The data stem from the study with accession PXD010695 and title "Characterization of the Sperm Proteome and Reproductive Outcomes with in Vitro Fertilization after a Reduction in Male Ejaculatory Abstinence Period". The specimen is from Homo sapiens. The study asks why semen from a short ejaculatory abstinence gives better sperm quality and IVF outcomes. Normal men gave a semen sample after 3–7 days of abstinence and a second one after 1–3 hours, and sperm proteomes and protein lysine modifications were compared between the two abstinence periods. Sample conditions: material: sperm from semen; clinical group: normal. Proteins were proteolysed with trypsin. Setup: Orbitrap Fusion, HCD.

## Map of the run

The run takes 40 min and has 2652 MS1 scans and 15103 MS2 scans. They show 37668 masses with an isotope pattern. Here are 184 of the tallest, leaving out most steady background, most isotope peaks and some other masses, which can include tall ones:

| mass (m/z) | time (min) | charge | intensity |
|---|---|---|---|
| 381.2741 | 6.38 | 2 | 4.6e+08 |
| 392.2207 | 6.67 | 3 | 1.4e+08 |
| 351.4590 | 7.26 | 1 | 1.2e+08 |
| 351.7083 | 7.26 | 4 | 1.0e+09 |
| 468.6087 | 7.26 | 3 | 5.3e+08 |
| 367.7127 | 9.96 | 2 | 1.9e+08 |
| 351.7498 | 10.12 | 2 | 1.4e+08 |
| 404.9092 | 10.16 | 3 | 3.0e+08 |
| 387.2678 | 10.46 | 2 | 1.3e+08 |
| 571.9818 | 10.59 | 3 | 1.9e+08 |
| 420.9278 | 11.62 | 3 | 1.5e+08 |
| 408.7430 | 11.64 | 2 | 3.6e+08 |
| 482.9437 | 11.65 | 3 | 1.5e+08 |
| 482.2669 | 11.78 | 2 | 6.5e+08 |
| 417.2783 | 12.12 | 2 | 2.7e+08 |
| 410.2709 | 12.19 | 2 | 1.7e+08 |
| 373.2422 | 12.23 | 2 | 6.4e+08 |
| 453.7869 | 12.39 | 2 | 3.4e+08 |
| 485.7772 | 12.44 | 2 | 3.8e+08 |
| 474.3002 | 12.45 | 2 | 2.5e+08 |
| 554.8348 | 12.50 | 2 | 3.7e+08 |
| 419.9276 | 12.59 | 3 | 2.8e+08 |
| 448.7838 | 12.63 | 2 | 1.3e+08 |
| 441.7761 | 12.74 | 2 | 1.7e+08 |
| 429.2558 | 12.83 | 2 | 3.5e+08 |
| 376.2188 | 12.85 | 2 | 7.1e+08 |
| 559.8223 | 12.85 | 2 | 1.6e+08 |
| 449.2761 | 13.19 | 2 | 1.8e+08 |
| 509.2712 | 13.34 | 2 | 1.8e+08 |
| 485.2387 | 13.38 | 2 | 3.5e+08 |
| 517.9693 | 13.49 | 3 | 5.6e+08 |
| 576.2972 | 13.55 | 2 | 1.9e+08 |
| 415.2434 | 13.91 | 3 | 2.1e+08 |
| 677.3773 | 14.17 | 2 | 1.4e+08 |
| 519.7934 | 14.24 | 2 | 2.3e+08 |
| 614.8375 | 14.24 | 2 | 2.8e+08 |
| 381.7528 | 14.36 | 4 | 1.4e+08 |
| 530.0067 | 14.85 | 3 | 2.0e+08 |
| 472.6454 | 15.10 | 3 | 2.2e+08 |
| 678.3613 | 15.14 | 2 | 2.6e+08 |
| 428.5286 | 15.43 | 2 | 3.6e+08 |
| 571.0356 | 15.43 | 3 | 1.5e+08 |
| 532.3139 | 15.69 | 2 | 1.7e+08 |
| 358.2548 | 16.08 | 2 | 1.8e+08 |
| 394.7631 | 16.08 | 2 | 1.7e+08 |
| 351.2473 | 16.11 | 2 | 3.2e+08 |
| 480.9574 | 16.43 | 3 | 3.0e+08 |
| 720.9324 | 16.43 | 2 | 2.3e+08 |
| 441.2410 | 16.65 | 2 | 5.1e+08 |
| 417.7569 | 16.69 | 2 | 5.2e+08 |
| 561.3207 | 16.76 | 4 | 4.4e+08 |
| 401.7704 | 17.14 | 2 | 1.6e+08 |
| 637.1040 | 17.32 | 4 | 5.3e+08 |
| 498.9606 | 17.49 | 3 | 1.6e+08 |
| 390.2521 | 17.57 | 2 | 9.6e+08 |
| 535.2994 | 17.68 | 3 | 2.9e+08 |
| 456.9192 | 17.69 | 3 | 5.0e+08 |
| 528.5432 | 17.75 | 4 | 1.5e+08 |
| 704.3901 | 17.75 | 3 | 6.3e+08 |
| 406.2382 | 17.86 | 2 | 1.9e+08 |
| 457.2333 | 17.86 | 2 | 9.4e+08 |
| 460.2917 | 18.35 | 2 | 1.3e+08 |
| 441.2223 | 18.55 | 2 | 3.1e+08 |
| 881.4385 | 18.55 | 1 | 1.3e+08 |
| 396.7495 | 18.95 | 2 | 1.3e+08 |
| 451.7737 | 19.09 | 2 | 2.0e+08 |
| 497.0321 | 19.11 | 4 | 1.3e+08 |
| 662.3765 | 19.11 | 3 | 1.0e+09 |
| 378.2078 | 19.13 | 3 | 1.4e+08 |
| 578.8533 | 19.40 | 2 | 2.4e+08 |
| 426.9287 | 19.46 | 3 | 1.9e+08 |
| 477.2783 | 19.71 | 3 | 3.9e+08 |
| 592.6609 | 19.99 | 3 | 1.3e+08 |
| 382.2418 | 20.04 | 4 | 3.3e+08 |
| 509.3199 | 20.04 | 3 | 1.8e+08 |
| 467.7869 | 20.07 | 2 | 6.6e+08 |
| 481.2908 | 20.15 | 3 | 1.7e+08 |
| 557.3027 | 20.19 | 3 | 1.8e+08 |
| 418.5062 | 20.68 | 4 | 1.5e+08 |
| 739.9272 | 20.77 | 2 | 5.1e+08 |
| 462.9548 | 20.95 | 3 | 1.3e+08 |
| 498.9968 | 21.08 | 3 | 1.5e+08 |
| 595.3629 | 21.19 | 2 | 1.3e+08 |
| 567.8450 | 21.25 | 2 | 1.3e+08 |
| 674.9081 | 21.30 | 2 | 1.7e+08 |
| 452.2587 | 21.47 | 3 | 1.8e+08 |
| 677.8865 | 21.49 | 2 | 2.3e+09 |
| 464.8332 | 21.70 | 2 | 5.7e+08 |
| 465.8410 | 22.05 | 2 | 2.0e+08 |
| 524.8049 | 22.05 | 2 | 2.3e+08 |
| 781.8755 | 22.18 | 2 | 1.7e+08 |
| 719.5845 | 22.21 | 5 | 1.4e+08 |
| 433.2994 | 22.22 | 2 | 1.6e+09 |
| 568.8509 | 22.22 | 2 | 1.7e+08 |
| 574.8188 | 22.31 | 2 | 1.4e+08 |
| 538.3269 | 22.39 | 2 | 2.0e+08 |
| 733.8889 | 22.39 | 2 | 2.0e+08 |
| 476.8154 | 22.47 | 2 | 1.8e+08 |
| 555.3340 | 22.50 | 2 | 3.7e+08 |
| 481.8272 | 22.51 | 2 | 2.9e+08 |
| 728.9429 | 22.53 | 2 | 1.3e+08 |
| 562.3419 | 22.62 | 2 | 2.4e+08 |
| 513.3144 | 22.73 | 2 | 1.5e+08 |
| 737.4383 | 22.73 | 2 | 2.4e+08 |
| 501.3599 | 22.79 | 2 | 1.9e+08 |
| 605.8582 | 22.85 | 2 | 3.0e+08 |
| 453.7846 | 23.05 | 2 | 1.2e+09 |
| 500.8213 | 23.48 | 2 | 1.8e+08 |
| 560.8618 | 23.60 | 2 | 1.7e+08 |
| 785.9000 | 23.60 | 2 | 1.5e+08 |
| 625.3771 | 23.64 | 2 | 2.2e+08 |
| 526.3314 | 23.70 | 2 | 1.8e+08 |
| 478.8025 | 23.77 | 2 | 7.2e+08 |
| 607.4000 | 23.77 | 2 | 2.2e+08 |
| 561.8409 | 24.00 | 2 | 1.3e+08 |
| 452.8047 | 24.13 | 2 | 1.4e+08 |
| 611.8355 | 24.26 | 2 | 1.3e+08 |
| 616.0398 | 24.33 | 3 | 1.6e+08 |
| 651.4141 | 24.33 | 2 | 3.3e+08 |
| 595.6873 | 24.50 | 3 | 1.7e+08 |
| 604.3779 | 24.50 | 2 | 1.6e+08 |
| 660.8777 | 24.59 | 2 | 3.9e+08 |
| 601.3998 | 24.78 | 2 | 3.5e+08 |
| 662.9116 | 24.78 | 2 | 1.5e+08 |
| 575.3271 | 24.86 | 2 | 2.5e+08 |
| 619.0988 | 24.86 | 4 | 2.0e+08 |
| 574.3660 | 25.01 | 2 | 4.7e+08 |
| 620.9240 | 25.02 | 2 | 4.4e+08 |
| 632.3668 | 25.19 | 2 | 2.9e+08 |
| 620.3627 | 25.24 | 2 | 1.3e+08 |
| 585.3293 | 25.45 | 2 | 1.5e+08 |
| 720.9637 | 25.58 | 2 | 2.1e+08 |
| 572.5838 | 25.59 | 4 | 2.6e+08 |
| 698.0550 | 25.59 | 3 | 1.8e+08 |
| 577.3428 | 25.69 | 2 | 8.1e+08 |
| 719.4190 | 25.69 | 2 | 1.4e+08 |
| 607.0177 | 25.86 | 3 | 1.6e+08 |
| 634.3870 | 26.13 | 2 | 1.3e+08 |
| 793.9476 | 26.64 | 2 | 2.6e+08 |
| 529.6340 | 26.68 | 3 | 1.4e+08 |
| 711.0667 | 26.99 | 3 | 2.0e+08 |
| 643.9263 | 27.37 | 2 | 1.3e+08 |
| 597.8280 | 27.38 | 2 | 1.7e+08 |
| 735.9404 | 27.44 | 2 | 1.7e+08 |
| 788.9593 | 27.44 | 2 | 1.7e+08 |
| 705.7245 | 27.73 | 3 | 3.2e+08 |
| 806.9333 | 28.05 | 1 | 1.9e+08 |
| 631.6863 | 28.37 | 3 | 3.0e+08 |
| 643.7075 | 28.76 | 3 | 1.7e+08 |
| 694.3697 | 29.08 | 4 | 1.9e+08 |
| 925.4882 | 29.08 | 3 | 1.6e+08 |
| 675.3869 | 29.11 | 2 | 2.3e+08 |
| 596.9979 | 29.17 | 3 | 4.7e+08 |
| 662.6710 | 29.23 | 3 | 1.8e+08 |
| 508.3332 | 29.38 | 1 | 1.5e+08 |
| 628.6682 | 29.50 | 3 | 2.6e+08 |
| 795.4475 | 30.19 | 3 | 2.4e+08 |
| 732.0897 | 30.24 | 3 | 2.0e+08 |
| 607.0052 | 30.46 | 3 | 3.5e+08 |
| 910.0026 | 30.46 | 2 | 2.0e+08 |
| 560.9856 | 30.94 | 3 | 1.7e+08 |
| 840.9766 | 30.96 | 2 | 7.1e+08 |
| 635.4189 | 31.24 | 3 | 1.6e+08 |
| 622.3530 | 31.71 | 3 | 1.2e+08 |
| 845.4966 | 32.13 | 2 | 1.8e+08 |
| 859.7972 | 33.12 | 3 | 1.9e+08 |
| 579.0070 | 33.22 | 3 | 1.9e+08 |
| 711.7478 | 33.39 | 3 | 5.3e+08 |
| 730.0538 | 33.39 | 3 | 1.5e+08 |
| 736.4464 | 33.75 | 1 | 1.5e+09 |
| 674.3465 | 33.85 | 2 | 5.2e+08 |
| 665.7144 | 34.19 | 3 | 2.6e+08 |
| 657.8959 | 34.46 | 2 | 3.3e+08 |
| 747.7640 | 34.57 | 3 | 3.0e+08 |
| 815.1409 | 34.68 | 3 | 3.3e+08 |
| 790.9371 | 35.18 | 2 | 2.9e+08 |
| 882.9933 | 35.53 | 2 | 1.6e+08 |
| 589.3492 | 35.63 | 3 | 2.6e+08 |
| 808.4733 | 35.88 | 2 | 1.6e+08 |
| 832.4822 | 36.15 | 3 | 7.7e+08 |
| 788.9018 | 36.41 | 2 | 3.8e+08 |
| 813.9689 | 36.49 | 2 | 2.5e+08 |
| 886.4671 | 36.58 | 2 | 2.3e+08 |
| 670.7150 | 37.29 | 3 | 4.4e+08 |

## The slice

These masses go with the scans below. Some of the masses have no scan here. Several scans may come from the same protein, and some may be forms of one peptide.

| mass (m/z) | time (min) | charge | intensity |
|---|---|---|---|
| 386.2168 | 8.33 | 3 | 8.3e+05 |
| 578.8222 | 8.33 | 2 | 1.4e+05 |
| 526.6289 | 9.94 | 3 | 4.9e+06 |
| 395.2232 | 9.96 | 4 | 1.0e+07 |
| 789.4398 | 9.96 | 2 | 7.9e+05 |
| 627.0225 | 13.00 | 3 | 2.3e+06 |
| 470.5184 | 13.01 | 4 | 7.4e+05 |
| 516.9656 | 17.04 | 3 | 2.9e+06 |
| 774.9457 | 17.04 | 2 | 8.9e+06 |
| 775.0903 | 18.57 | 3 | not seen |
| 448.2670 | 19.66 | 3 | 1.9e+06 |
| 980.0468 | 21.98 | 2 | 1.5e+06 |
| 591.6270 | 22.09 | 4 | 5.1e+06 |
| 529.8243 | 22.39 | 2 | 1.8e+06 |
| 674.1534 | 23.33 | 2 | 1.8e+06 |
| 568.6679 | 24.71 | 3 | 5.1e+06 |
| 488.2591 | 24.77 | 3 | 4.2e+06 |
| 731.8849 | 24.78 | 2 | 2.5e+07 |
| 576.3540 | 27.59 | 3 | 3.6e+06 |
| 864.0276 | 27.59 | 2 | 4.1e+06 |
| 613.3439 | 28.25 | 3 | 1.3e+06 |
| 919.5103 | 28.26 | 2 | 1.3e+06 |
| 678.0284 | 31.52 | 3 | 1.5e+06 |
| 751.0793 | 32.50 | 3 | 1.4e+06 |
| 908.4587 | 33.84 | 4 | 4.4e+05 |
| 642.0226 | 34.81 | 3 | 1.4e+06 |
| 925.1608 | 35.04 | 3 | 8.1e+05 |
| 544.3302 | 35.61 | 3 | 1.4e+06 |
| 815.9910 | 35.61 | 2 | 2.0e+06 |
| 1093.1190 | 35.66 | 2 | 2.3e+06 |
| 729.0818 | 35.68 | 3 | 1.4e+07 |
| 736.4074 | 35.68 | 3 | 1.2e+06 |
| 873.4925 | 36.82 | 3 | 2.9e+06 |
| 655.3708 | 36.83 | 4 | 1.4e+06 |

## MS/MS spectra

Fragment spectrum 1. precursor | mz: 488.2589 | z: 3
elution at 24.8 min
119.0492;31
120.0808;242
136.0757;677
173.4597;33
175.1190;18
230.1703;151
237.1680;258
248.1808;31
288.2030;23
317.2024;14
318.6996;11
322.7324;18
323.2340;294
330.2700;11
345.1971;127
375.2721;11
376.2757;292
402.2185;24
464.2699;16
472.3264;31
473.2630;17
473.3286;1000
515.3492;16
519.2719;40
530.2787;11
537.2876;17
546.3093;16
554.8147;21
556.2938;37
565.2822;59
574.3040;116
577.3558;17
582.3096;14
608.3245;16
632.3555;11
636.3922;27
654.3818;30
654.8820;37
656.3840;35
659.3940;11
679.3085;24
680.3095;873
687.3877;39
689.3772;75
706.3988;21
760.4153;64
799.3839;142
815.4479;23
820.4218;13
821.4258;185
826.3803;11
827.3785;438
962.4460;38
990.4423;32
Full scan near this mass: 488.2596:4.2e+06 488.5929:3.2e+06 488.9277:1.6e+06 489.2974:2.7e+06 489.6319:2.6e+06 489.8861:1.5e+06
Top candidate: [TMT6plex]-N[Deamidated]GYDFYPK[TMT6plex] 0.99
Protein: Tripeptidyl-peptidase 2 (TPP2, P29144)
Fragment ions: 376.28 y1, 473.33 y2, 237.17 y2^2+, 636.39 y3, 318.70 y3^2+, 345.20 b1, 402.22 b2, 565.28 b3, 680.31 b4, 827.38 b5, 990.44 b6, 317.20 a1, 537.29 a3, 799.38 a5, 962.45 a6, 120.08 F immonium, 136.08 Y immonium, 230.17 cleaved tag

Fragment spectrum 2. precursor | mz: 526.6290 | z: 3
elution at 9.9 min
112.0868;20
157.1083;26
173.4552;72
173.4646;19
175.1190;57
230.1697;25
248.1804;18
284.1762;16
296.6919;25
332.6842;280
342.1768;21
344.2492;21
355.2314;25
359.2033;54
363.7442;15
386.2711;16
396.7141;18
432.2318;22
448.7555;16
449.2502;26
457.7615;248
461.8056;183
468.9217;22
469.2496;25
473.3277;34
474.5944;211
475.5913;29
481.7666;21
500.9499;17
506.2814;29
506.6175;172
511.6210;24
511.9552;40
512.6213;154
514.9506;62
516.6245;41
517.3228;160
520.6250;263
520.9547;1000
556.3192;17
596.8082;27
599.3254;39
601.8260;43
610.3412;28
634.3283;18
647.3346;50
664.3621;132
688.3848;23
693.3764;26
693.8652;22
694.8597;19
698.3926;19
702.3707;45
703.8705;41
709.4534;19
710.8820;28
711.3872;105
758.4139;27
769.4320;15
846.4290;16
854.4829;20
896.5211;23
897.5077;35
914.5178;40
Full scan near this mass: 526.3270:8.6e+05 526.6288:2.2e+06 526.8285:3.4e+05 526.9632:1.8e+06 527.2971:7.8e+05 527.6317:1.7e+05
Top candidate: [TMT6plex]-RYDQAVTRPSR 0.99
Protein: IQ domain-containing protein N (IQCN, Q9H0B3)
Fragment ions: 175.12 y1, 359.20 y3, 914.52 y8, 457.76 y8^2+, 596.81 y10^2+, 386.27 b1, 664.36 b3, 332.68 b3^2+, 396.71 b4^2+, 432.23 b5^2+, 481.77 b6^2+, 610.34 b8^2+, 157.11 y1-H2O, 342.18 y3-NH3, 599.33 y5-NH3, 698.39 y6-NH3, 769.43 y7-NH3, 448.76 y8-H2O^2+, 449.25 y8-NH3^2+, 647.33 b3-NH3, 846.43 b5-NH3, 601.83 b8-NH3^2+, 693.38 b10-H2O^2+, 693.87 b10-NH3^2+, 520.63 precursor-H2O^3+, 520.95 precursor-NH3^3+, 112.09 R-NH3 immonium, 230.17 cleaved tag

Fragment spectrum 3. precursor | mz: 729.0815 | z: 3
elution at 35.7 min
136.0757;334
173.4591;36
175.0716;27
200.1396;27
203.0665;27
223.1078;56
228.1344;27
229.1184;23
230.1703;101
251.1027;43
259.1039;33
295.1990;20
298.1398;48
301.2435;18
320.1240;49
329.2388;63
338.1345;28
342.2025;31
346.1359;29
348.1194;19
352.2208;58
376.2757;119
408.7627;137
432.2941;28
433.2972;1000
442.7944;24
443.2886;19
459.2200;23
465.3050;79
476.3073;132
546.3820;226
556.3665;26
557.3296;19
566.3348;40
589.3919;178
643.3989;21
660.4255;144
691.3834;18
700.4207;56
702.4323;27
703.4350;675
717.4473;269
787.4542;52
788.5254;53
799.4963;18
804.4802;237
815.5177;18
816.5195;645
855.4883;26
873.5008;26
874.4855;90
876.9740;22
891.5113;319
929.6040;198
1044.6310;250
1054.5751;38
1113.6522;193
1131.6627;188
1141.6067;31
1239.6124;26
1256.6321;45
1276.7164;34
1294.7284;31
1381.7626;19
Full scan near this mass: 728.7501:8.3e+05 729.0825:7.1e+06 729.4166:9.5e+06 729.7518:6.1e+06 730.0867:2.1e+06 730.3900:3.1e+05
Top candidate: [TMT6plex]-VFINLLDSYSSGNIGK[TMT6plex] 0.99
Protein: Adenylate kinase 7 (AK7, Q96M32)
Fragment ions: 376.28 y1, 433.30 y2, 546.38 y3, 660.43 y4, 717.45 y5, 804.48 y6, 891.51 y7, 1054.58 y8, 1141.61 y9, 1256.63 y10, 329.24 b1, 476.31 b2, 589.39 b3, 703.44 b4, 816.52 b5, 929.60 b6, 1044.63 b7, 1131.66 b8, 1294.73 b9, 1381.76 b10, 643.40 y4-NH3, 700.42 y5-NH3, 787.45 y6-NH3, 873.50 y7-H2O, 874.49 y7-NH3, 1239.61 y10-NH3, 799.50 b5-NH3, 1113.65 b8-H2O, 1276.72 b9-H2O, 301.24 a1, 788.53 a5, 175.07 int(SS), 200.14 int(IN-CO), 203.07 int(DS), 223.11 int(SY-CO), 228.13 int(IN), 229.12 int(LD), 251.10 int(SY), 259.10 int(SGN), 320.12 int(SYS-H2O), 338.13 int(SYS), 342.20 int(LLD), 346.14 int(SSGN), 136.08 Y immonium, 230.17 cleaved tag

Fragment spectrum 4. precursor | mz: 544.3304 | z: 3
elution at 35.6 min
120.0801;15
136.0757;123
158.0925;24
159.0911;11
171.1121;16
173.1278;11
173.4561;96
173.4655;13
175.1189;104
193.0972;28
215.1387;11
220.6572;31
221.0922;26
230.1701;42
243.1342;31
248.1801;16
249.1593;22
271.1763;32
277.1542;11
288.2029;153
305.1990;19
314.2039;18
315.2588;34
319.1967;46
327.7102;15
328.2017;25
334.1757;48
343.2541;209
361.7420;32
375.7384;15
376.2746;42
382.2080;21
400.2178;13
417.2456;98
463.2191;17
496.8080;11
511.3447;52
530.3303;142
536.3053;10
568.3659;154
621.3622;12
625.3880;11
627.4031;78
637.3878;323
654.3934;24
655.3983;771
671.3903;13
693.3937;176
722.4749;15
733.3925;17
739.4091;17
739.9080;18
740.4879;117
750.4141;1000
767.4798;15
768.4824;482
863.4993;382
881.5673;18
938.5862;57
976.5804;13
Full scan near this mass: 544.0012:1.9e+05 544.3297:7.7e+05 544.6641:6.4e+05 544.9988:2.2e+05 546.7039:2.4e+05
Top candidate: [TMT6plex]-LPAGSILGYLELR 0.99
Protein: Uncharacterized protein SPEM3 (SPEM3, A0A1B0GUW6)
Fragment ions: 175.12 y1, 288.20 y2, 417.25 y3, 530.33 y4, 693.39 y5, 750.41 y6, 863.50 y7, 976.58 y8, 343.25 b1, 511.34 b3, 568.37 b4, 655.40 b5, 768.48 b6, 881.57 b7, 938.59 b8, 158.09 y1-NH3, 271.18 y2-NH3, 400.22 y3-NH3, 733.39 y6-NH3, 637.39 b5-H2O, 315.26 a1, 627.40 a5, 740.49 a6, 171.11 int(LG), 193.10 int(GY-CO), 215.14 int(LE-CO), 221.09 int(GY), 243.13 int(LE), 249.16 int(YL-CO), 277.15 int(YL), 334.18 int(LGY), 463.22 int(GYLE), 136.08 Y immonium, 230.17 cleaved tag

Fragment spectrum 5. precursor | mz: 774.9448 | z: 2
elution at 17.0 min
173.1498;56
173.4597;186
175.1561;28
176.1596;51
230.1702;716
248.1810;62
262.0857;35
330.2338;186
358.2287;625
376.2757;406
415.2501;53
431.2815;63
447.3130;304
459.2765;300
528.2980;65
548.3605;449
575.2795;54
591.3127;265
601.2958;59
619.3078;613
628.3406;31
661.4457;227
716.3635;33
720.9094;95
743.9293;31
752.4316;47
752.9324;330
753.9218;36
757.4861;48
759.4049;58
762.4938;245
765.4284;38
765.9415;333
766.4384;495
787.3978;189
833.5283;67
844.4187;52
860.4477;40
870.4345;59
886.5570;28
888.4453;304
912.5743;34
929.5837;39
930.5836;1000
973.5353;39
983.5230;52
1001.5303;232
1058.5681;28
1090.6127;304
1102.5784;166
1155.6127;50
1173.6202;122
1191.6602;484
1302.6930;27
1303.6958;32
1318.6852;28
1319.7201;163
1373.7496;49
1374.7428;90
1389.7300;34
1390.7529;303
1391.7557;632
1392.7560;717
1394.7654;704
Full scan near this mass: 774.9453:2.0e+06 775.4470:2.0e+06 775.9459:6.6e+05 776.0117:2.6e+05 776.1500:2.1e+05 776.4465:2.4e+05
Top candidate: [TMT6plex]-QTC[Carbamidomethyl]PATITAK[TMT6plex] 0.99
Protein: IQ domain-containing protein N (IQCN, Q9H0B3)
Fragment ions: 376.28 y1, 447.31 y2, 548.36 y3, 661.45 y4, 762.49 y5, 833.53 y6, 930.58 y7, 1090.61 y8, 1191.66 y9, 358.23 b1, 459.28 b2, 619.31 b3, 716.36 b4, 787.40 b5, 888.45 b6, 1001.53 b7, 1102.58 b8, 1173.62 b9, 912.57 y7-H2O, 601.30 b3-H2O, 870.43 b6-H2O, 983.52 b7-H2O, 1155.61 b9-H2O, 330.23 a1, 431.28 a2, 591.31 a3, 759.40 a5, 860.45 a6, 973.54 a7, 765.94 precursor-H2O^2+, 766.44 precursor-NH3^2+, 262.09 int(TC[Carbamidomethyl]), 230.17 cleaved tag

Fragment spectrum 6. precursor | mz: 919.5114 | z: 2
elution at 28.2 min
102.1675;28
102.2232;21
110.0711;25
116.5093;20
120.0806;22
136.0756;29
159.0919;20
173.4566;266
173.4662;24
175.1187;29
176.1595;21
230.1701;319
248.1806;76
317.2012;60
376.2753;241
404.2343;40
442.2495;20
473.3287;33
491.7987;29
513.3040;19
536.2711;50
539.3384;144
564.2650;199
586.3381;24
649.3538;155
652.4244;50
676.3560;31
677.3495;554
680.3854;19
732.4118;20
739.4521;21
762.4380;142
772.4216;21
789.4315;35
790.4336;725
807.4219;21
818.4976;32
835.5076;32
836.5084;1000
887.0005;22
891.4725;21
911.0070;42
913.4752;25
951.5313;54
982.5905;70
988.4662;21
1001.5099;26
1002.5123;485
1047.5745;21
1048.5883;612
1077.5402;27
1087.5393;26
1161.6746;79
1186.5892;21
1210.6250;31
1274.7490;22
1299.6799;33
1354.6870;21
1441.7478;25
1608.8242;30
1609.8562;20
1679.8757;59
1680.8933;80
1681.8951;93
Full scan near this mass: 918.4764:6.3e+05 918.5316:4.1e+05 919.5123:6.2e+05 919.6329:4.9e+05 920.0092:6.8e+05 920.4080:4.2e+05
Top candidate: [TMT6plex]-SSC[Carbamidomethyl]LIPDPSLYK[TMT6plex] 0.99
Protein: Uncharacterized protein SPEM3 (SPEM3, A0A1B0GUW6)
Fragment ions: 376.28 y1, 539.34 y2, 652.42 y3, 739.45 y4, 836.51 y5, 951.53 y6, 1048.59 y7, 1161.67 y8, 1274.75 y9, 317.20 b1, 404.23 b2, 564.27 b3, 677.35 b4, 790.43 b5, 1002.51 b7, 1186.59 b9, 1299.68 b10, 818.50 y5-H2O, 772.42 b5-H2O, 536.27 a3, 649.35 a4, 762.44 a5, 136.08 Y immonium, 230.17 cleaved tag

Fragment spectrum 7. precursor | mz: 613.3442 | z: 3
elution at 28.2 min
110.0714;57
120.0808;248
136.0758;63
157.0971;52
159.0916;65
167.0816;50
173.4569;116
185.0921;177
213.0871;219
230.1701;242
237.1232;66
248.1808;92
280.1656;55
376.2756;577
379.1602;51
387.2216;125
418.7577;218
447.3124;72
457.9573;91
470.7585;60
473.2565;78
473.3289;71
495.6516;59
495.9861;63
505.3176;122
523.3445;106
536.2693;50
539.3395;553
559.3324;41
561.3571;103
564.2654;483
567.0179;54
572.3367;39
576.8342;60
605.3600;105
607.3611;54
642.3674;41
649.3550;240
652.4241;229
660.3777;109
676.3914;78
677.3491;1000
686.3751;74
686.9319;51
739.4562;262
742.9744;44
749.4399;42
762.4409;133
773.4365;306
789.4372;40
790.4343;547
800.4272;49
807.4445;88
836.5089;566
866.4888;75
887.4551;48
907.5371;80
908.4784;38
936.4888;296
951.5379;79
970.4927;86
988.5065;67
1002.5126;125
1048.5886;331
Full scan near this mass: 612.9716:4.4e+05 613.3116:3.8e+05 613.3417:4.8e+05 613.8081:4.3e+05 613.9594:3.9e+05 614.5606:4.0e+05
The same neutral mass as scan 6, in a different charge state and at about the same time. The peaks in common include scan 6's b7, y1, y2, y3, y4, y5, y6 and y7.
Top candidate: [TMT6plex]-SSC[Carbamidomethyl]LIPDPSLYK[TMT6plex] 0.99
Protein: Uncharacterized protein SPEM3 (SPEM3, A0A1B0GUW6)
Fragment ions: 376.28 y1, 539.34 y2, 652.42 y3, 739.46 y4, 836.51 y5, 418.76 y5^2+, 951.54 y6, 1048.59 y7, 564.27 b3, 677.35 b4, 790.43 b5, 1002.51 b7, 572.34 y8-H2O^2+, 536.27 a3, 649.36 a4, 762.44 a5, 157.10 int(PS-CO), 167.08 int(PS-H2O), 185.09 int(PS), 213.09 int(PD), 136.08 Y immonium, 230.17 cleaved tag

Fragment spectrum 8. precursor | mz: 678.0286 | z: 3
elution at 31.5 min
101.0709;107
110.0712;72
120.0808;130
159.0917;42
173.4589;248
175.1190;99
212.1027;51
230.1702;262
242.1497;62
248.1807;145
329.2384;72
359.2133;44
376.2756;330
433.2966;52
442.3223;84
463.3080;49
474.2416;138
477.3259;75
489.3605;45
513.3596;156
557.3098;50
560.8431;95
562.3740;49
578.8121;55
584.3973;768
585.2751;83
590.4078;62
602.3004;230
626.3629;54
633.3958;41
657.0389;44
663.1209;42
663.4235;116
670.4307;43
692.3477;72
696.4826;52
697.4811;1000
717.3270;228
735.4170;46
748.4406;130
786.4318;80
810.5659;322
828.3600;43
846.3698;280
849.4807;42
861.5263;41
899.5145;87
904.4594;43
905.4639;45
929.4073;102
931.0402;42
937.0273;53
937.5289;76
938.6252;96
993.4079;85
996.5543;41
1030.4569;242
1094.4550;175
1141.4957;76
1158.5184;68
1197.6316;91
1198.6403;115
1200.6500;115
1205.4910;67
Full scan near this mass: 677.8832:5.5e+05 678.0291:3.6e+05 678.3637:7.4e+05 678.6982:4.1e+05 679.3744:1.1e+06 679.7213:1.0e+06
Top candidate: [TMT6plex]-VIAALLQTM[Oxidation]EDQGNQR 0.99
Protein: Importin-5 (IPO5, O00410)
Fragment ions: 175.12 y1, 474.24 y4, 602.30 y5, 717.33 y6, 846.37 y7, 993.41 y8, 1094.46 y9, 329.24 b1, 442.32 b2, 513.36 b3, 584.40 b4, 697.48 b5, 810.57 b6, 938.63 b7, 585.28 y5-NH3, 828.36 y7-H2O, 929.41 y8-CH4SO, 1030.46 y9-CH4SO, 1158.52 y10-CH4SO, 1205.49 y10-NH3, 242.15 int(LQ), 101.07 Q immonium, 230.17 cleaved tag

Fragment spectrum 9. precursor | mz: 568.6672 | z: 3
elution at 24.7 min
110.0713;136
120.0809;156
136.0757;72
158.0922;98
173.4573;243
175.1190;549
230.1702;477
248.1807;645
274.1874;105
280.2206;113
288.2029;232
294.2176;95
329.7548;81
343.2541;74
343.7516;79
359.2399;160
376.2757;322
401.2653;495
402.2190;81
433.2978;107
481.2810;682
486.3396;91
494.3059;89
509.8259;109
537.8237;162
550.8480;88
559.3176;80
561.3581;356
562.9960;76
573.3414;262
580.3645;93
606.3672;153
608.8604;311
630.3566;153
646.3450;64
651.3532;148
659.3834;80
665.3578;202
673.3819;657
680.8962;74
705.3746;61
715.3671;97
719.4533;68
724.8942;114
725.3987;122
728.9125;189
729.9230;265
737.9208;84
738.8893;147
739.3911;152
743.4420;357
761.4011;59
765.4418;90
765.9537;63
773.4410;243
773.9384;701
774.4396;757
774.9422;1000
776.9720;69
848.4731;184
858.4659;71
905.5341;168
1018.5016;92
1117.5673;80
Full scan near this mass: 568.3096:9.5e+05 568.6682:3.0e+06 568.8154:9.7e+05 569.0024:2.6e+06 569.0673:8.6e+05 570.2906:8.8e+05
Top candidate: [TMT6plex]-K[TMT6plex]VC[Carbamidomethyl]DIAAELAR 0.99
Protein: Importin-5 (IPO5, O00410)
Fragment ions: 175.12 y1, 359.24 y3, 559.32 y5, 630.36 y6, 743.44 y7, 858.47 y8, 1018.50 y9, 1117.57 y10, 294.22 b1^2+, 343.75 b2^2+, 481.28 b4^2+, 537.82 b5^2+, 573.34 b6^2+, 608.86 b7^2+, 673.38 b8^2+, 729.92 b9^2+, 765.44 b10^2+, 158.09 y1-NH3, 563.00 precursor-NH3^3+, 230.17 cleaved tag

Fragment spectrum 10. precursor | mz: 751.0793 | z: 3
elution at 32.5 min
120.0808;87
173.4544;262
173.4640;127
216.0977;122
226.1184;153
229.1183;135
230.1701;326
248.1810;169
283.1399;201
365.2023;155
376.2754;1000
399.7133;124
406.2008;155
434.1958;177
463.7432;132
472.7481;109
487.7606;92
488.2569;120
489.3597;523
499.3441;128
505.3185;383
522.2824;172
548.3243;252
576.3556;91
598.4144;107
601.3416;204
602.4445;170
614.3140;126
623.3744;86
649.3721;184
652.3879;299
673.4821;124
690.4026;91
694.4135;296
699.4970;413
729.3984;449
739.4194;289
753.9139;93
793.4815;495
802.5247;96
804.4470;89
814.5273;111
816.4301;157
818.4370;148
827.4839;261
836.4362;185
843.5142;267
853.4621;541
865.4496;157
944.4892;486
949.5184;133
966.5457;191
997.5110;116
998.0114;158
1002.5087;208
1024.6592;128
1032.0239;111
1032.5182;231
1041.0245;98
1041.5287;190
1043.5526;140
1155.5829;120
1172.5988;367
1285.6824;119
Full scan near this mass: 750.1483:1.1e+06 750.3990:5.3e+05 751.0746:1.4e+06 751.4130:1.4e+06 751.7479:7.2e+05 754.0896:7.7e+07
Top candidate: [TMT6plex]-EELQSQVELLNSFEK[TMT6plex] 0.99
Protein: Tripeptidyl-peptidase 2 (TPP2, P29144)
Fragment ions: 376.28 y1, 505.32 y2, 652.39 y3, 739.42 y4, 853.46 y5, 966.55 y6, 488.26 b2, 601.34 b3, 729.40 b4, 816.43 b5, 944.49 b6, 1043.55 b7, 1172.60 b8, 1285.68 b9, 836.44 y5-NH3, 949.52 y6-NH3, 1155.58 b8-NH3, 120.08 F immonium, 230.17 cleaved tag

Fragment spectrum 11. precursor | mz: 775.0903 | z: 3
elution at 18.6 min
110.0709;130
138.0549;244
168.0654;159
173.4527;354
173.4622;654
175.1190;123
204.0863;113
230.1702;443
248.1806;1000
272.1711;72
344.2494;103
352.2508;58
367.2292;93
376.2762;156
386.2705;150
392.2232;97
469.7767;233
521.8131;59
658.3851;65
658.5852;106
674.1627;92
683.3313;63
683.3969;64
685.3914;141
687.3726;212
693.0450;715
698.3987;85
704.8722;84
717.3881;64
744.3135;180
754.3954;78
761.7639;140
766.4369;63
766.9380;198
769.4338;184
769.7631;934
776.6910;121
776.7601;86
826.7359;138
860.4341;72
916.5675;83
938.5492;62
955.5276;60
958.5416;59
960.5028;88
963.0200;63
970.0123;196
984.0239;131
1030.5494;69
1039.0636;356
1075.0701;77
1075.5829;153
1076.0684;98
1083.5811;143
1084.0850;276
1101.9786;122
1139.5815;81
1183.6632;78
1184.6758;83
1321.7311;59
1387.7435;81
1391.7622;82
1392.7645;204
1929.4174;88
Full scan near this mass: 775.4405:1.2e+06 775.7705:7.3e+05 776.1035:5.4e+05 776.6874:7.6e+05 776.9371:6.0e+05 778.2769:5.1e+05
Top candidate: unidentified

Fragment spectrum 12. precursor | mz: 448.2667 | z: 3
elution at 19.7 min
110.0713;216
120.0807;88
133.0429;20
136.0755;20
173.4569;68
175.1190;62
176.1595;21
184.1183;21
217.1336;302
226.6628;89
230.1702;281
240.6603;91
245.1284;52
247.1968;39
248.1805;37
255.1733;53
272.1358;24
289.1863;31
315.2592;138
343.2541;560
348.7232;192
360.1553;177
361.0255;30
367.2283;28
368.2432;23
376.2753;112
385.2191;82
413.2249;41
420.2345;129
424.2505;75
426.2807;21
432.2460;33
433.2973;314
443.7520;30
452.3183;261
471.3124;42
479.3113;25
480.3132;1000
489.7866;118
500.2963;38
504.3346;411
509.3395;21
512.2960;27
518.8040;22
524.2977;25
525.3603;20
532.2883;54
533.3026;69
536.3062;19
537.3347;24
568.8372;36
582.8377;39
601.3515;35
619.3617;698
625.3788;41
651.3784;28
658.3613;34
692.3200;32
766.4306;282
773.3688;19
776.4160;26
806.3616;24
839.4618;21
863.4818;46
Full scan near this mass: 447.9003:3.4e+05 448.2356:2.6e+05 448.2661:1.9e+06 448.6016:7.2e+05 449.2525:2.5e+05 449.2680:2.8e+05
Top candidate: [TMT6plex]-LHPFDAGK[TMT6plex] 0.99
Protein: Histone deacetylase 11 (HDAC11, Q96DB2)
Fragment ions: 376.28 y1, 433.30 y2, 504.33 y3, 619.36 y4, 766.43 y5, 863.48 y6, 432.25 y6^2+, 343.25 b1, 480.31 b2, 240.66 b2^2+, 289.19 b3^2+, 839.46 b5, 420.23 b5^2+, 601.35 y4-H2O, 315.26 a1, 452.32 a2, 217.13 int(PF-CO), 245.13 int(PF), 360.16 int(PFD), 110.07 H immonium, 120.08 F immonium, 230.17 cleaved tag

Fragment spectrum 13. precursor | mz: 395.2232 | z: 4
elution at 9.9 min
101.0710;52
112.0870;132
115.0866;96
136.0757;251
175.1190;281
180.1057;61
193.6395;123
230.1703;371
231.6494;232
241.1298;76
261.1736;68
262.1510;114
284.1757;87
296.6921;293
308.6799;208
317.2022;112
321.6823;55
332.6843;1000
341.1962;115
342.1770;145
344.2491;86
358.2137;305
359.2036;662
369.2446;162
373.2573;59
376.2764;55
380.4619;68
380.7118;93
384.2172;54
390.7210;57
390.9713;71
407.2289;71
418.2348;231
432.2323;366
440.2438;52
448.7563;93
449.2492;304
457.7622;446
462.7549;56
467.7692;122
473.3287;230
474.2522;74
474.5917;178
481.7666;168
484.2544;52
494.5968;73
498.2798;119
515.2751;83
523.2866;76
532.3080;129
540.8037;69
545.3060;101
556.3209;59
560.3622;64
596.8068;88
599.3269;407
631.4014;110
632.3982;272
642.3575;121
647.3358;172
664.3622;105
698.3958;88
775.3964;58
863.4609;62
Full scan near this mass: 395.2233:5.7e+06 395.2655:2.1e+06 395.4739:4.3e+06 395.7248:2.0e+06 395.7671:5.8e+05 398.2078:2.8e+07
The same neutral mass as scan 2, at another charge and at about the same time. The peaks in common include scan 2's b3, b3^2+, b5^2+, b6^2+, y1, y3, y8^2+ and y10^2+.
Top candidate: [TMT6plex]-RYDQAVTRPSR 0.99
Protein: IQ domain-containing protein N (IQCN, Q9H0B3)
Fragment ions: 175.12 y1, 262.15 y2, 359.20 y3, 180.11 y3^2+, 308.68 y5^2+, 358.21 y6^2+, 457.76 y8^2+, 515.28 y9^2+, 596.81 y10^2+, 193.64 b1^2+, 664.36 b3, 332.68 b3^2+, 863.46 b5, 432.23 b5^2+, 481.77 b6^2+, 407.23 b8^3+, 341.20 y3-H2O, 342.18 y3-NH3, 498.28 y4-NH3, 599.33 y5-NH3, 698.40 y6-NH3, 448.76 y8-H2O^2+, 449.25 y8-NH3^2+, 532.31 b2-NH3, 647.34 b3-NH3, 775.40 b4-NH3, 523.29 b7-H2O^2+, 390.72 precursor-H2O^4+, 101.07 Q immonium, 112.09 R-NH3 immonium, 136.08 Y immonium, 230.17 cleaved tag, 390.97 precursor-H2O^4+ isotope

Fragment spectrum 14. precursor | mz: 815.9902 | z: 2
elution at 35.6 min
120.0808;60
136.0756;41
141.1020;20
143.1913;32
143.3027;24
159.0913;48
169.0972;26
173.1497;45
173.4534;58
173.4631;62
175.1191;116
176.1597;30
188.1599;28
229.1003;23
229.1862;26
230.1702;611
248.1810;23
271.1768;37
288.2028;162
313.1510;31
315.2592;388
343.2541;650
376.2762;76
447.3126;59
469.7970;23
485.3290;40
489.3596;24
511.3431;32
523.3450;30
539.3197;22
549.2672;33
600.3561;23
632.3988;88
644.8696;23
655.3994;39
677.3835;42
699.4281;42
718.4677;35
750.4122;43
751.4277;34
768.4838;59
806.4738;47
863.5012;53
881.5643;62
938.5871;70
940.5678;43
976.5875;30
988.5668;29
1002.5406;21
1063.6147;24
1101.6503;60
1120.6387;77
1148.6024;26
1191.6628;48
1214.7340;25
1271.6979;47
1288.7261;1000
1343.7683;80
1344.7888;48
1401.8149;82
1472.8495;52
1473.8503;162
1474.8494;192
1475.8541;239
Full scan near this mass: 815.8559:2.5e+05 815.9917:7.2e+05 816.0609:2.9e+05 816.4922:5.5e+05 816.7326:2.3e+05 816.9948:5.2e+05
Same neutral mass as scan 4, at another charge and at about the same time. Shared peaks include scan 4's b6, b7, b8, y1, y2, y6, y7 and y8.
Top candidate: [TMT6plex]-LPAGSILGYLELR 0.99
Protein: Uncharacterized protein SPEM3 (SPEM3, A0A1B0GUW6)
Fragment ions: 175.12 y1, 288.20 y2, 750.41 y6, 863.50 y7, 976.59 y8, 1063.61 y9, 1120.64 y10, 1191.66 y11, 1288.73 y12, 644.87 y12^2+, 343.25 b1, 511.34 b3, 655.40 b5, 768.48 b6, 881.56 b7, 938.59 b8, 1101.65 b9, 1214.73 b10, 1343.77 b11, 271.18 y2-NH3, 1271.70 y12-NH3, 315.26 a1, 141.10 int(PA-CO), 169.10 int(PA), 313.15 int(PAGS), 539.32 int(PAGSIL), 136.08 Y immonium, 230.17 cleaved tag

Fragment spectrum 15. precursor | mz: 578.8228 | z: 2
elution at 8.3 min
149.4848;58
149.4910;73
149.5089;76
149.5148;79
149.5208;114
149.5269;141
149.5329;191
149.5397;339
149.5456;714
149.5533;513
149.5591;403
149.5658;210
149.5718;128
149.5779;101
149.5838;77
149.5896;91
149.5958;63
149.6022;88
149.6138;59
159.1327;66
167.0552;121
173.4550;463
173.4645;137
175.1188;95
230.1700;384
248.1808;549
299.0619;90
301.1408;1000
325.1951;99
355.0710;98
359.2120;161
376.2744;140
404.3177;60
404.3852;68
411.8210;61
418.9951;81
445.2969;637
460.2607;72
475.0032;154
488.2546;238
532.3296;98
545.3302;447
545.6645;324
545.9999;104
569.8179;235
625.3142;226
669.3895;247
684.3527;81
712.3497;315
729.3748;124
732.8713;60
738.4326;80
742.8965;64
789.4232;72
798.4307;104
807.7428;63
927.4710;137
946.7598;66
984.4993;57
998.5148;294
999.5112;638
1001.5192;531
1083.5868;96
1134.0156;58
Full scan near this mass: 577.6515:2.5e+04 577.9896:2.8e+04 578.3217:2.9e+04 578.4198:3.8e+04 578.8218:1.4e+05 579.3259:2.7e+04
Top candidate: [TMT6plex]-EEHILMR 0.90
Protein: Inositol 1,4,5-triphosphate receptor associated 1 (IRAG1, Q9Y6F6)
Fragment ions: 175.12 y1, 532.33 y4, 669.39 y5, 798.43 y6, 359.21 b1, 488.25 b2, 625.31 b3, 460.26 a2, 569.82 precursor-H2O^2+, 230.17 cleaved tag

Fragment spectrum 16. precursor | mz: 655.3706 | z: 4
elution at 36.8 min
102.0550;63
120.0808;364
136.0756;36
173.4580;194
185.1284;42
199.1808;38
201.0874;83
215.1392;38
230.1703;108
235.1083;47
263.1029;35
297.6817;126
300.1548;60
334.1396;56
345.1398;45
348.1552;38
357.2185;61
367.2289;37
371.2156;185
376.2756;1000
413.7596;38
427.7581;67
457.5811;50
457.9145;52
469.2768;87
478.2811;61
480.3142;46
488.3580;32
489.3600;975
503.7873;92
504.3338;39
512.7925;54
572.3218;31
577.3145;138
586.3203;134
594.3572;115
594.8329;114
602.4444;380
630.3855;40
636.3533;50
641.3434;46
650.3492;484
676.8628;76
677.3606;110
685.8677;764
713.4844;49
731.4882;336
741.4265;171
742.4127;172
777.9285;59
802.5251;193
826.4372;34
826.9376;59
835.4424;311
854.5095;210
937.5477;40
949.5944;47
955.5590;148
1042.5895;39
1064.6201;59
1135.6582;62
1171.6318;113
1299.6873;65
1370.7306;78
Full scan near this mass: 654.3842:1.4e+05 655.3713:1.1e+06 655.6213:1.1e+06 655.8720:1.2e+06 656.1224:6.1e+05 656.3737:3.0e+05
Top candidate: [TMT6plex]-HLNFLTSEQALADFAELIK[TMT6plex] 0.99
Protein: Lysosomal Pro-X carboxypeptidase (PRCP, P42785)
Fragment ions: 376.28 y1, 489.36 y2, 602.44 y3, 731.49 y4, 802.53 y5, 949.59 y6, 1064.62 y7, 1135.66 y8, 367.23 b1, 480.31 b2, 594.36 b3, 297.68 b3^2+, 741.43 b4, 371.22 b4^2+, 854.51 b5, 427.76 b5^2+, 955.56 b6, 478.28 b6^2+, 1042.59 b7, 1171.63 b8, 586.32 b8^2+, 1299.69 b9, 650.35 b9^2+, 1370.73 b10, 685.87 b10^2+, 742.41 b11^2+, 777.93 b12^2+, 835.44 b13^2+, 937.55 b6-H2O, 469.28 b6-H2O^2+, 512.79 b7-H2O^2+, 577.31 b8-H2O^2+, 641.34 b9-H2O^2+, 676.86 b10-H2O^2+, 677.36 b10-NH3^2+, 826.44 b13-H2O^2+, 185.13 int(AL), 201.09 int(AE), 215.14 int(LT), 235.11 int(DF-CO), 263.10 int(DF), 300.15 int(LAD), 334.14 int(ADF), 345.14 int(SEQ), 348.16 int(FAE), 102.06 E immonium, 120.08 F immonium, 230.17 cleaved tag, 826.94 b13-H2O^2+ isotope

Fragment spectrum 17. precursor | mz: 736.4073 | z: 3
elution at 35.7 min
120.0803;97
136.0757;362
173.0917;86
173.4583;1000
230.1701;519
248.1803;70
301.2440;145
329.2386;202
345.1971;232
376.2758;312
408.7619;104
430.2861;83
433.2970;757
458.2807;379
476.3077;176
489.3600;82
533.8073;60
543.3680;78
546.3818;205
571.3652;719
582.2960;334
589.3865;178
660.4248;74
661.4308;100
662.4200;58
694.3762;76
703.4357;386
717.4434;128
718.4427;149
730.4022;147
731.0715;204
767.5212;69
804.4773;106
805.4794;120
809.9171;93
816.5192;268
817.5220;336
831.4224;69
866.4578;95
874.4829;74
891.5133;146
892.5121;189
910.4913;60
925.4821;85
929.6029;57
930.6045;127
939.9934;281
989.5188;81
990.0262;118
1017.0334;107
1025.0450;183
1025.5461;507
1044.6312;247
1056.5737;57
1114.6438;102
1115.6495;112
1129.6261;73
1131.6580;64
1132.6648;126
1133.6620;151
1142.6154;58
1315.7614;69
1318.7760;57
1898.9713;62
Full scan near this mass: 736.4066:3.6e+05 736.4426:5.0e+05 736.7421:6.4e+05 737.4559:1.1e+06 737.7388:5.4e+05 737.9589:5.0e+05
Top candidate: unknown

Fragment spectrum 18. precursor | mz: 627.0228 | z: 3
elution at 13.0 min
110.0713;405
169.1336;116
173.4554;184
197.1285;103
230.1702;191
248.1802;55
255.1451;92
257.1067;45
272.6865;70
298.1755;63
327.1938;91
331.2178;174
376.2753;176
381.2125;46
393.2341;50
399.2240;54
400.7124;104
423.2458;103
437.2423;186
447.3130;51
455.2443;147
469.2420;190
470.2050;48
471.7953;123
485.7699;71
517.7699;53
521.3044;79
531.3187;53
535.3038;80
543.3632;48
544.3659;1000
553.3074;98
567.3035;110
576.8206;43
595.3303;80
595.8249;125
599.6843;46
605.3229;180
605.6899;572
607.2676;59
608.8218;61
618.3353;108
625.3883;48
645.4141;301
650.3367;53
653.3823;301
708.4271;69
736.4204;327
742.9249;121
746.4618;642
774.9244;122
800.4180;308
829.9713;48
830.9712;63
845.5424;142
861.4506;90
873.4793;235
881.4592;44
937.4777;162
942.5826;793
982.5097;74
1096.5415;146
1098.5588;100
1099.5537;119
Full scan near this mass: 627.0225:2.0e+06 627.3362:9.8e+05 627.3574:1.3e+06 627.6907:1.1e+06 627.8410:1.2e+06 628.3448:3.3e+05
Top candidate: [TMT6plex]-TPPQM[Oxidation]HPVTTPAK[TMT6plex] 0.99
Protein: IQ domain-containing protein N (IQCN, Q9H0B3)
Fragment ions: 376.28 y1, 447.31 y2, 544.37 y3, 272.69 y3^2+, 645.41 y4, 746.46 y5, 942.58 y7, 471.80 y7^2+, 774.92 y12^2+, 331.22 b1, 653.38 b4, 800.42 b5, 937.48 b6, 469.24 b6^2+, 517.77 b7^2+, 567.30 b8^2+, 531.32 y8-H2O^2+, 605.32 y9-NH3^2+, 742.92 y12-CH4SO^2+, 736.42 b5-CH4SO, 873.48 b6-CH4SO, 608.82 b9-H2O^2+, 625.39 a4, 605.69 precursor-CH4SO^3+, 169.13 int(PV-CO), 197.13 int(PV), 298.18 int(PVT), 399.22 int(PVTT), 470.21 int(PPQM[Oxidation]), 607.27 int(PPQM[Oxidation]H), 110.07 H immonium, 230.17 cleaved tag

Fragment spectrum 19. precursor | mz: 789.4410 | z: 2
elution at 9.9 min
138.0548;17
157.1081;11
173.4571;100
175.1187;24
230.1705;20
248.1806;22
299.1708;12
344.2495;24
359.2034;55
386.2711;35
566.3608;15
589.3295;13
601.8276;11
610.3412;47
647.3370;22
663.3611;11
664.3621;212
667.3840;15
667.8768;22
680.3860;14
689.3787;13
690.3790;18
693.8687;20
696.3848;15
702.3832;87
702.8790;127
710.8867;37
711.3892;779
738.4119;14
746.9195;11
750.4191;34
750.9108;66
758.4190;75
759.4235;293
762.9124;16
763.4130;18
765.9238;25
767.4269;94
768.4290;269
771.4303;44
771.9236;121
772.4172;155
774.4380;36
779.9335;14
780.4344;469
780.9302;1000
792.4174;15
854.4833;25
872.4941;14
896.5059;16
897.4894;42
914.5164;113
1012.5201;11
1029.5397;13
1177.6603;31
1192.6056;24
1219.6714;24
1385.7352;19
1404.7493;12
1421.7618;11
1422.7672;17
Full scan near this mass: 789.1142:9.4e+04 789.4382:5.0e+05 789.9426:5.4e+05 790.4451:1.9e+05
Same neutral mass as scan 2, in a different charge state and at about the same time. Shared peaks include scan 2's b1, b3, b8^2+, y1, y3 and y8.
Top candidate: [TMT6plex]-RYDQAVTRPSR 0.99
Protein: IQ domain-containing protein N (IQCN, Q9H0B3)
Fragment ions: 175.12 y1, 359.20 y3, 914.52 y8, 1029.54 y9, 1192.61 y10, 386.27 b1, 664.36 b3, 792.42 b4, 1219.67 b8, 610.34 b8^2+, 702.38 b10^2+, 157.11 y1-H2O, 896.51 y8-H2O, 897.49 y8-NH3, 1012.52 y9-NH3, 647.34 b3-NH3, 601.83 b8-NH3^2+, 1385.74 b10-H2O, 693.87 b10-NH3^2+, 780.43 precursor-H2O^2+, 780.93 precursor-NH3^2+, 299.17 int(QAV), 230.17 cleaved tag, 702.88 b10^2+ isotope

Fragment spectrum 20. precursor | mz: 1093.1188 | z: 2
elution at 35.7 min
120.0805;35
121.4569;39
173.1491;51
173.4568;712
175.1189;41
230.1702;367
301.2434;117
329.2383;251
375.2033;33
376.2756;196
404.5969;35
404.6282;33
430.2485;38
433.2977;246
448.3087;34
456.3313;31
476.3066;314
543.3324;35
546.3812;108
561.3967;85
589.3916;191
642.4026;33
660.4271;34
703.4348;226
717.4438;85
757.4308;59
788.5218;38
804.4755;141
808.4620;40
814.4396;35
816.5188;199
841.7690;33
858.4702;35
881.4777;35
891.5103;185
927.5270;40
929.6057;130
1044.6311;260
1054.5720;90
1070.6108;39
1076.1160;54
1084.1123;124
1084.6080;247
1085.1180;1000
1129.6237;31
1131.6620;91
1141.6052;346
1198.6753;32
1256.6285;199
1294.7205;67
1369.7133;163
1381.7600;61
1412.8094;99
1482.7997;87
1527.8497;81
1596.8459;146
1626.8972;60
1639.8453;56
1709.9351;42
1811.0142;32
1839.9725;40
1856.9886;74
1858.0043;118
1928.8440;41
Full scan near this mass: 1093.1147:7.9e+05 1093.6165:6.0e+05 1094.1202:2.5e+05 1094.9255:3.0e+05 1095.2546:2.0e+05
Same neutral mass as scan 3, at another charge and at about the same time. Shared peaks include scan 3's y3, y4, y5, y6, y7, y8, y9 and y10.
Top candidate: [TMT6plex]-VFINLLDSYSSGNIGK[TMT6plex] 0.99
Protein: Adenylate kinase 7 (AK7, Q96M32)
Fragment ions: 376.28 y1, 433.30 y2, 546.38 y3, 660.43 y4, 717.44 y5, 804.48 y6, 891.51 y7, 1054.57 y8, 1141.61 y9, 1256.63 y10, 1369.71 y11, 1482.80 y12, 1596.85 y13, 1709.94 y14, 1856.99 y15, 329.24 b1, 476.31 b2, 589.39 b3, 703.43 b4, 816.52 b5, 929.61 b6, 1044.63 b7, 1131.66 b8, 1294.72 b9, 1381.76 b10, 1639.85 b13, 1839.97 y15-NH3, 301.24 a1, 448.31 a2, 561.40 a3, 788.52 a5, 1084.11 precursor-H2O^2+, 1084.61 precursor-NH3^2+, 375.20 int(FIN), 120.08 F immonium, 230.17 cleaved tag, 1858.00 y15 isotope

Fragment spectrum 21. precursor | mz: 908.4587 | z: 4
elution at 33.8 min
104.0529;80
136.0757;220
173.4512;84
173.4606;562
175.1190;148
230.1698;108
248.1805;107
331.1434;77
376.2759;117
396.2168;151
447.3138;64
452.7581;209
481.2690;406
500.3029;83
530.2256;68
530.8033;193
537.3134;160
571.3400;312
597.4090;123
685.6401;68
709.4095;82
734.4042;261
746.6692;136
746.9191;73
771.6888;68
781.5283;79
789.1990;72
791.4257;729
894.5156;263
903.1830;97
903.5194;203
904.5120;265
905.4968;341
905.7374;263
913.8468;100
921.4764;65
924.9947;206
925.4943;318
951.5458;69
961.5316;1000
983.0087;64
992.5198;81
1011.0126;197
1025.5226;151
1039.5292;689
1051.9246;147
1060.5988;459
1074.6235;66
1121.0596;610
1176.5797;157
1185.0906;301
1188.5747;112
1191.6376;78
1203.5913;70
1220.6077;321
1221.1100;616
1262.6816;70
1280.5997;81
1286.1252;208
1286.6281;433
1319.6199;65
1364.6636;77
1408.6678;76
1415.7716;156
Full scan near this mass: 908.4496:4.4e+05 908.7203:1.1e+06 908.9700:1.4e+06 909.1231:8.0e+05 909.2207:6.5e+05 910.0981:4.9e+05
Top candidate: [TMT6plex]-QAAAYGLGVMAQYGGDNYRPFC[Carbamidomethyl]TEALPLLVR 0.90
Protein: Importin-5 (IPO5, O00410)
Fragment ions: 175.12 y1, 597.41 y5, 781.53 y7, 1415.77 y12, 924.99 y15^2+, 1011.01 y17^2+, 1039.53 y18^2+, 1121.06 y19^2+, 1185.09 y20^2+, 1220.61 y21^2+, 1286.13 y22^2+, 500.30 b3, 571.34 b4, 734.40 b5, 791.43 b6, 904.51 b7, 961.53 b8, 1060.60 b9, 1191.64 b10, 1262.68 b11, 1176.58 y20-NH3^2+, 331.14 int(MAQ), 104.05 M immonium, 136.08 Y immonium, 230.17 cleaved tag, 925.49 y15^2+ isotope, 1221.11 y21^2+ isotope, 1286.63 y22^2+ isotope

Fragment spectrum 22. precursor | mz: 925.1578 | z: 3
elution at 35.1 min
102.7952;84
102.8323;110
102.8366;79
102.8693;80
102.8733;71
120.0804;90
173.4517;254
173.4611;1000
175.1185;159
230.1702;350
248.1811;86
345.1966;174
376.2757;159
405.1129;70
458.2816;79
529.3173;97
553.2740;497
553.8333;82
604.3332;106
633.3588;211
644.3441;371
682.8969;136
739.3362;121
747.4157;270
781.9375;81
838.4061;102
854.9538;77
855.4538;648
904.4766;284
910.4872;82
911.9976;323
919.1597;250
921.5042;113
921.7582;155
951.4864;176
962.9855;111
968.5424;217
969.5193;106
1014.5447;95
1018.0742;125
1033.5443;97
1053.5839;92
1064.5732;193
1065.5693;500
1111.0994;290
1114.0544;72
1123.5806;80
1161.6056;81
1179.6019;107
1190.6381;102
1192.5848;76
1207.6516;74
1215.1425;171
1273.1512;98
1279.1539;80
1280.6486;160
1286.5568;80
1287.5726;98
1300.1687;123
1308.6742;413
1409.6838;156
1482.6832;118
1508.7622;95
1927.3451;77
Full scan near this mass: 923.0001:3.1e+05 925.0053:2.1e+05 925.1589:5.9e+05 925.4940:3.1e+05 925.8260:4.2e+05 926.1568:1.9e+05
Top candidate: [TMT6plex]-DIADTYK[TMT6plex]VETDIIVADFSSGR 0.99
Protein: Inactive hydroxysteroid dehydrogenase-like protein 1 (HSDL1, Q3SXM5)
Fragment ions: 175.12 y1, 553.27 y5, 739.34 y7, 838.41 y8, 951.49 y9, 1064.57 y10, 1179.60 y11, 1280.65 y12, 1409.68 y13, 1508.76 y14, 1065.57 y17^2+, 1215.14 y20^2+, 345.20 b1, 458.28 b2, 529.32 b3, 644.34 b4, 633.36 b7^2+, 682.90 b8^2+, 747.42 b9^2+, 855.45 b11^2+, 912.00 b12^2+, 968.54 b13^2+, 1018.07 b14^2+, 1053.58 b15^2+, 1111.10 b16^2+, 1300.17 b20^2+, 919.16 precursor-H2O^3+, 120.08 F immonium, 230.17 cleaved tag

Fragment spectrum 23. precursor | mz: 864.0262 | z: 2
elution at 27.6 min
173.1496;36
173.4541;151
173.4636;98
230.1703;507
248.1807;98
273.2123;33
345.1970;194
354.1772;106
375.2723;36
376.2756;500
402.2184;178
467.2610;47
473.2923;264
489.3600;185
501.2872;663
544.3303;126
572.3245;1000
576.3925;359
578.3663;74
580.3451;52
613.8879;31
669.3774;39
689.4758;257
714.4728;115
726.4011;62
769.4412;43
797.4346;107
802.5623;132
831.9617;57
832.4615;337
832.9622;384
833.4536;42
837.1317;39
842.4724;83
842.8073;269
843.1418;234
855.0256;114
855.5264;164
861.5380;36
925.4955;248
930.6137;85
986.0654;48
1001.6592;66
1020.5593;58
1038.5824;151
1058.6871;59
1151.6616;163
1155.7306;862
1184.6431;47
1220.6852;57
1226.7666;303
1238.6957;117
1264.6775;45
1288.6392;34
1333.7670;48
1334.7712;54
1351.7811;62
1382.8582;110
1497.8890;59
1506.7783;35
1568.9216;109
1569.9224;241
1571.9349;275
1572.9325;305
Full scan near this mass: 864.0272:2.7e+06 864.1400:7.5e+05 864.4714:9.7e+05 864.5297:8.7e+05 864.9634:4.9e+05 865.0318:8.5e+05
Top candidate: [TMT6plex]-N[Deamidated]GVAPGAQILSIK[TMT6plex] 0.99
Protein: Tripeptidyl-peptidase 2 (TPP2, P29144)
Fragment ions: 376.28 y1, 489.36 y2, 576.39 y3, 689.48 y4, 802.56 y5, 930.61 y6, 1001.66 y7, 1058.69 y8, 1155.73 y9, 578.37 y9^2+, 1226.77 y10, 613.89 y10^2+, 1382.86 y12, 345.20 b1, 402.22 b2, 501.29 b3, 572.32 b4, 669.38 b5, 726.40 b6, 797.43 b7, 925.50 b8, 1038.58 b9, 1151.66 b10, 1238.70 b11, 1351.78 b12, 1020.56 b9-H2O, 1220.69 b11-H2O, 1333.77 b12-H2O, 473.29 a3, 544.33 a4, 769.44 a7, 855.03 precursor-H2O^2+, 354.18 int(PGAQ), 467.26 int(PGAQI), 580.35 int(PGAQIL), 230.17 cleaved tag, 855.53 precursor-H2O^2+ isotope, 1334.77 b12-H2O isotope

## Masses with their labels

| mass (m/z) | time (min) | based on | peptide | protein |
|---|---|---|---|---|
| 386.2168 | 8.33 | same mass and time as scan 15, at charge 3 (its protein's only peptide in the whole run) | [TMT6plex]-EEHILMR | IRAG1 (rests on one peptide) |
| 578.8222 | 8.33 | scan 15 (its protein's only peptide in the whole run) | [TMT6plex]-EEHILMR | IRAG1 (rests on one peptide) |
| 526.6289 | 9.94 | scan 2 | [TMT6plex]-RYDQAVTRPSR | IQCN |
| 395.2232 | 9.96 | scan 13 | [TMT6plex]-RYDQAVTRPSR | IQCN |
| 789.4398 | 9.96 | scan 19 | [TMT6plex]-RYDQAVTRPSR | IQCN |
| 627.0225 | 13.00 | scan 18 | [TMT6plex]-TPPQM[Oxidation]HPVTTPAK[TMT6plex] | IQCN |
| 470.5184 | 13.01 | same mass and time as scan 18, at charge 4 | [TMT6plex]-TPPQM[Oxidation]HPVTTPAK[TMT6plex] | IQCN |
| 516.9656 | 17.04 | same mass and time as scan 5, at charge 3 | [TMT6plex]-QTC[Carbamidomethyl]PATITAK[TMT6plex] | IQCN |
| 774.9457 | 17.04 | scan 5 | [TMT6plex]-QTC[Carbamidomethyl]PATITAK[TMT6plex] | IQCN |
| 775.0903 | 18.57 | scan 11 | unknown | - |
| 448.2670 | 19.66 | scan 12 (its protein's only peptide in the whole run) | [TMT6plex]-LHPFDAGK[TMT6plex] | HDAC11 (rests on one peptide) |
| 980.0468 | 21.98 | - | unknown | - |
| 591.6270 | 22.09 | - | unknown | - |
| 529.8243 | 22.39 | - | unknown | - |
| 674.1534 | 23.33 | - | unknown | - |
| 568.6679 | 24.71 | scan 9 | [TMT6plex]-K[TMT6plex]VC[Carbamidomethyl]DIAAELAR | IPO5 |
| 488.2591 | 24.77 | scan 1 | [TMT6plex]-N[Deamidated]GYDFYPK[TMT6plex] | TPP2 |
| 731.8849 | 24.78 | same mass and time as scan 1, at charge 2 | [TMT6plex]-N[Deamidated]GYDFYPK[TMT6plex] | TPP2 |
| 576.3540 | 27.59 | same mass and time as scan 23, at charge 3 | [TMT6plex]-N[Deamidated]GVAPGAQILSIK[TMT6plex] | TPP2 |
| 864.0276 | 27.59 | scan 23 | [TMT6plex]-N[Deamidated]GVAPGAQILSIK[TMT6plex] | TPP2 |
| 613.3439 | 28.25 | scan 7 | [TMT6plex]-SSC[Carbamidomethyl]LIPDPSLYK[TMT6plex] | SPEM3 |
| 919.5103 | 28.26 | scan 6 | [TMT6plex]-SSC[Carbamidomethyl]LIPDPSLYK[TMT6plex] | SPEM3 |
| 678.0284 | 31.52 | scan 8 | [TMT6plex]-VIAALLQTM[Oxidation]EDQGNQR | IPO5 |
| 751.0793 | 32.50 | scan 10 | [TMT6plex]-EELQSQVELLNSFEK[TMT6plex] | TPP2 |
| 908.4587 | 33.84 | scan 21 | [TMT6plex]-QAAAYGLGVMAQYGGDNYRPFC[Carbamidomethyl]TEALPLLVR | IPO5 |
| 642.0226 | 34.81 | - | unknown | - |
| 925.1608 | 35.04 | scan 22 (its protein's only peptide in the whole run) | [TMT6plex]-DIADTYK[TMT6plex]VETDIIVADFSSGR | HSDL1 (rests on one peptide) |
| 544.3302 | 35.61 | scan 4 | [TMT6plex]-LPAGSILGYLELR | SPEM3 |
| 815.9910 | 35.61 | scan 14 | [TMT6plex]-LPAGSILGYLELR | SPEM3 |
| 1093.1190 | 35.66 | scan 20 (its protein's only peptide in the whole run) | [TMT6plex]-VFINLLDSYSSGNIGK[TMT6plex] | AK7 (rests on one peptide) |
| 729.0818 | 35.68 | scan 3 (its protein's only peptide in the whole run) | [TMT6plex]-VFINLLDSYSSGNIGK[TMT6plex] | AK7 (rests on one peptide) |
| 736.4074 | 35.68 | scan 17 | unknown | - |
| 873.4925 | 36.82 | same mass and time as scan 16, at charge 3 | [TMT6plex]-HLNFLTSEQALADFAELIK[TMT6plex] | PRCP |
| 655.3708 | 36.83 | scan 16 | [TMT6plex]-HLNFLTSEQALADFAELIK[TMT6plex] | PRCP |

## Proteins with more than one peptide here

- Scans 1, 10 and 23: 3 peptides of Tripeptidyl-peptidase 2 (TPP2, P29144). These scans cover residues 116-123, 172-186 and 283-295 of its 1249 residues.
- Scans 2, 5, 13, 18 and 19: 3 peptides of IQ domain-containing protein N (IQCN, Q9H0B3). These scans cover residues 301-311, 417-426 and 453-465 of its 1180 residues.
- Scans 4, 6, 7 and 14: 2 peptides of Uncharacterized protein SPEM3 (SPEM3, A0A1B0GUW6). These scans cover residues 507-519 and 1010-1021 of its 1196 residues.
- Scans 8, 9 and 21: 3 peptides of Importin-5 (IPO5, O00410). These scans cover residues 108-118, 442-457 and 923-953 of its 1097 residues.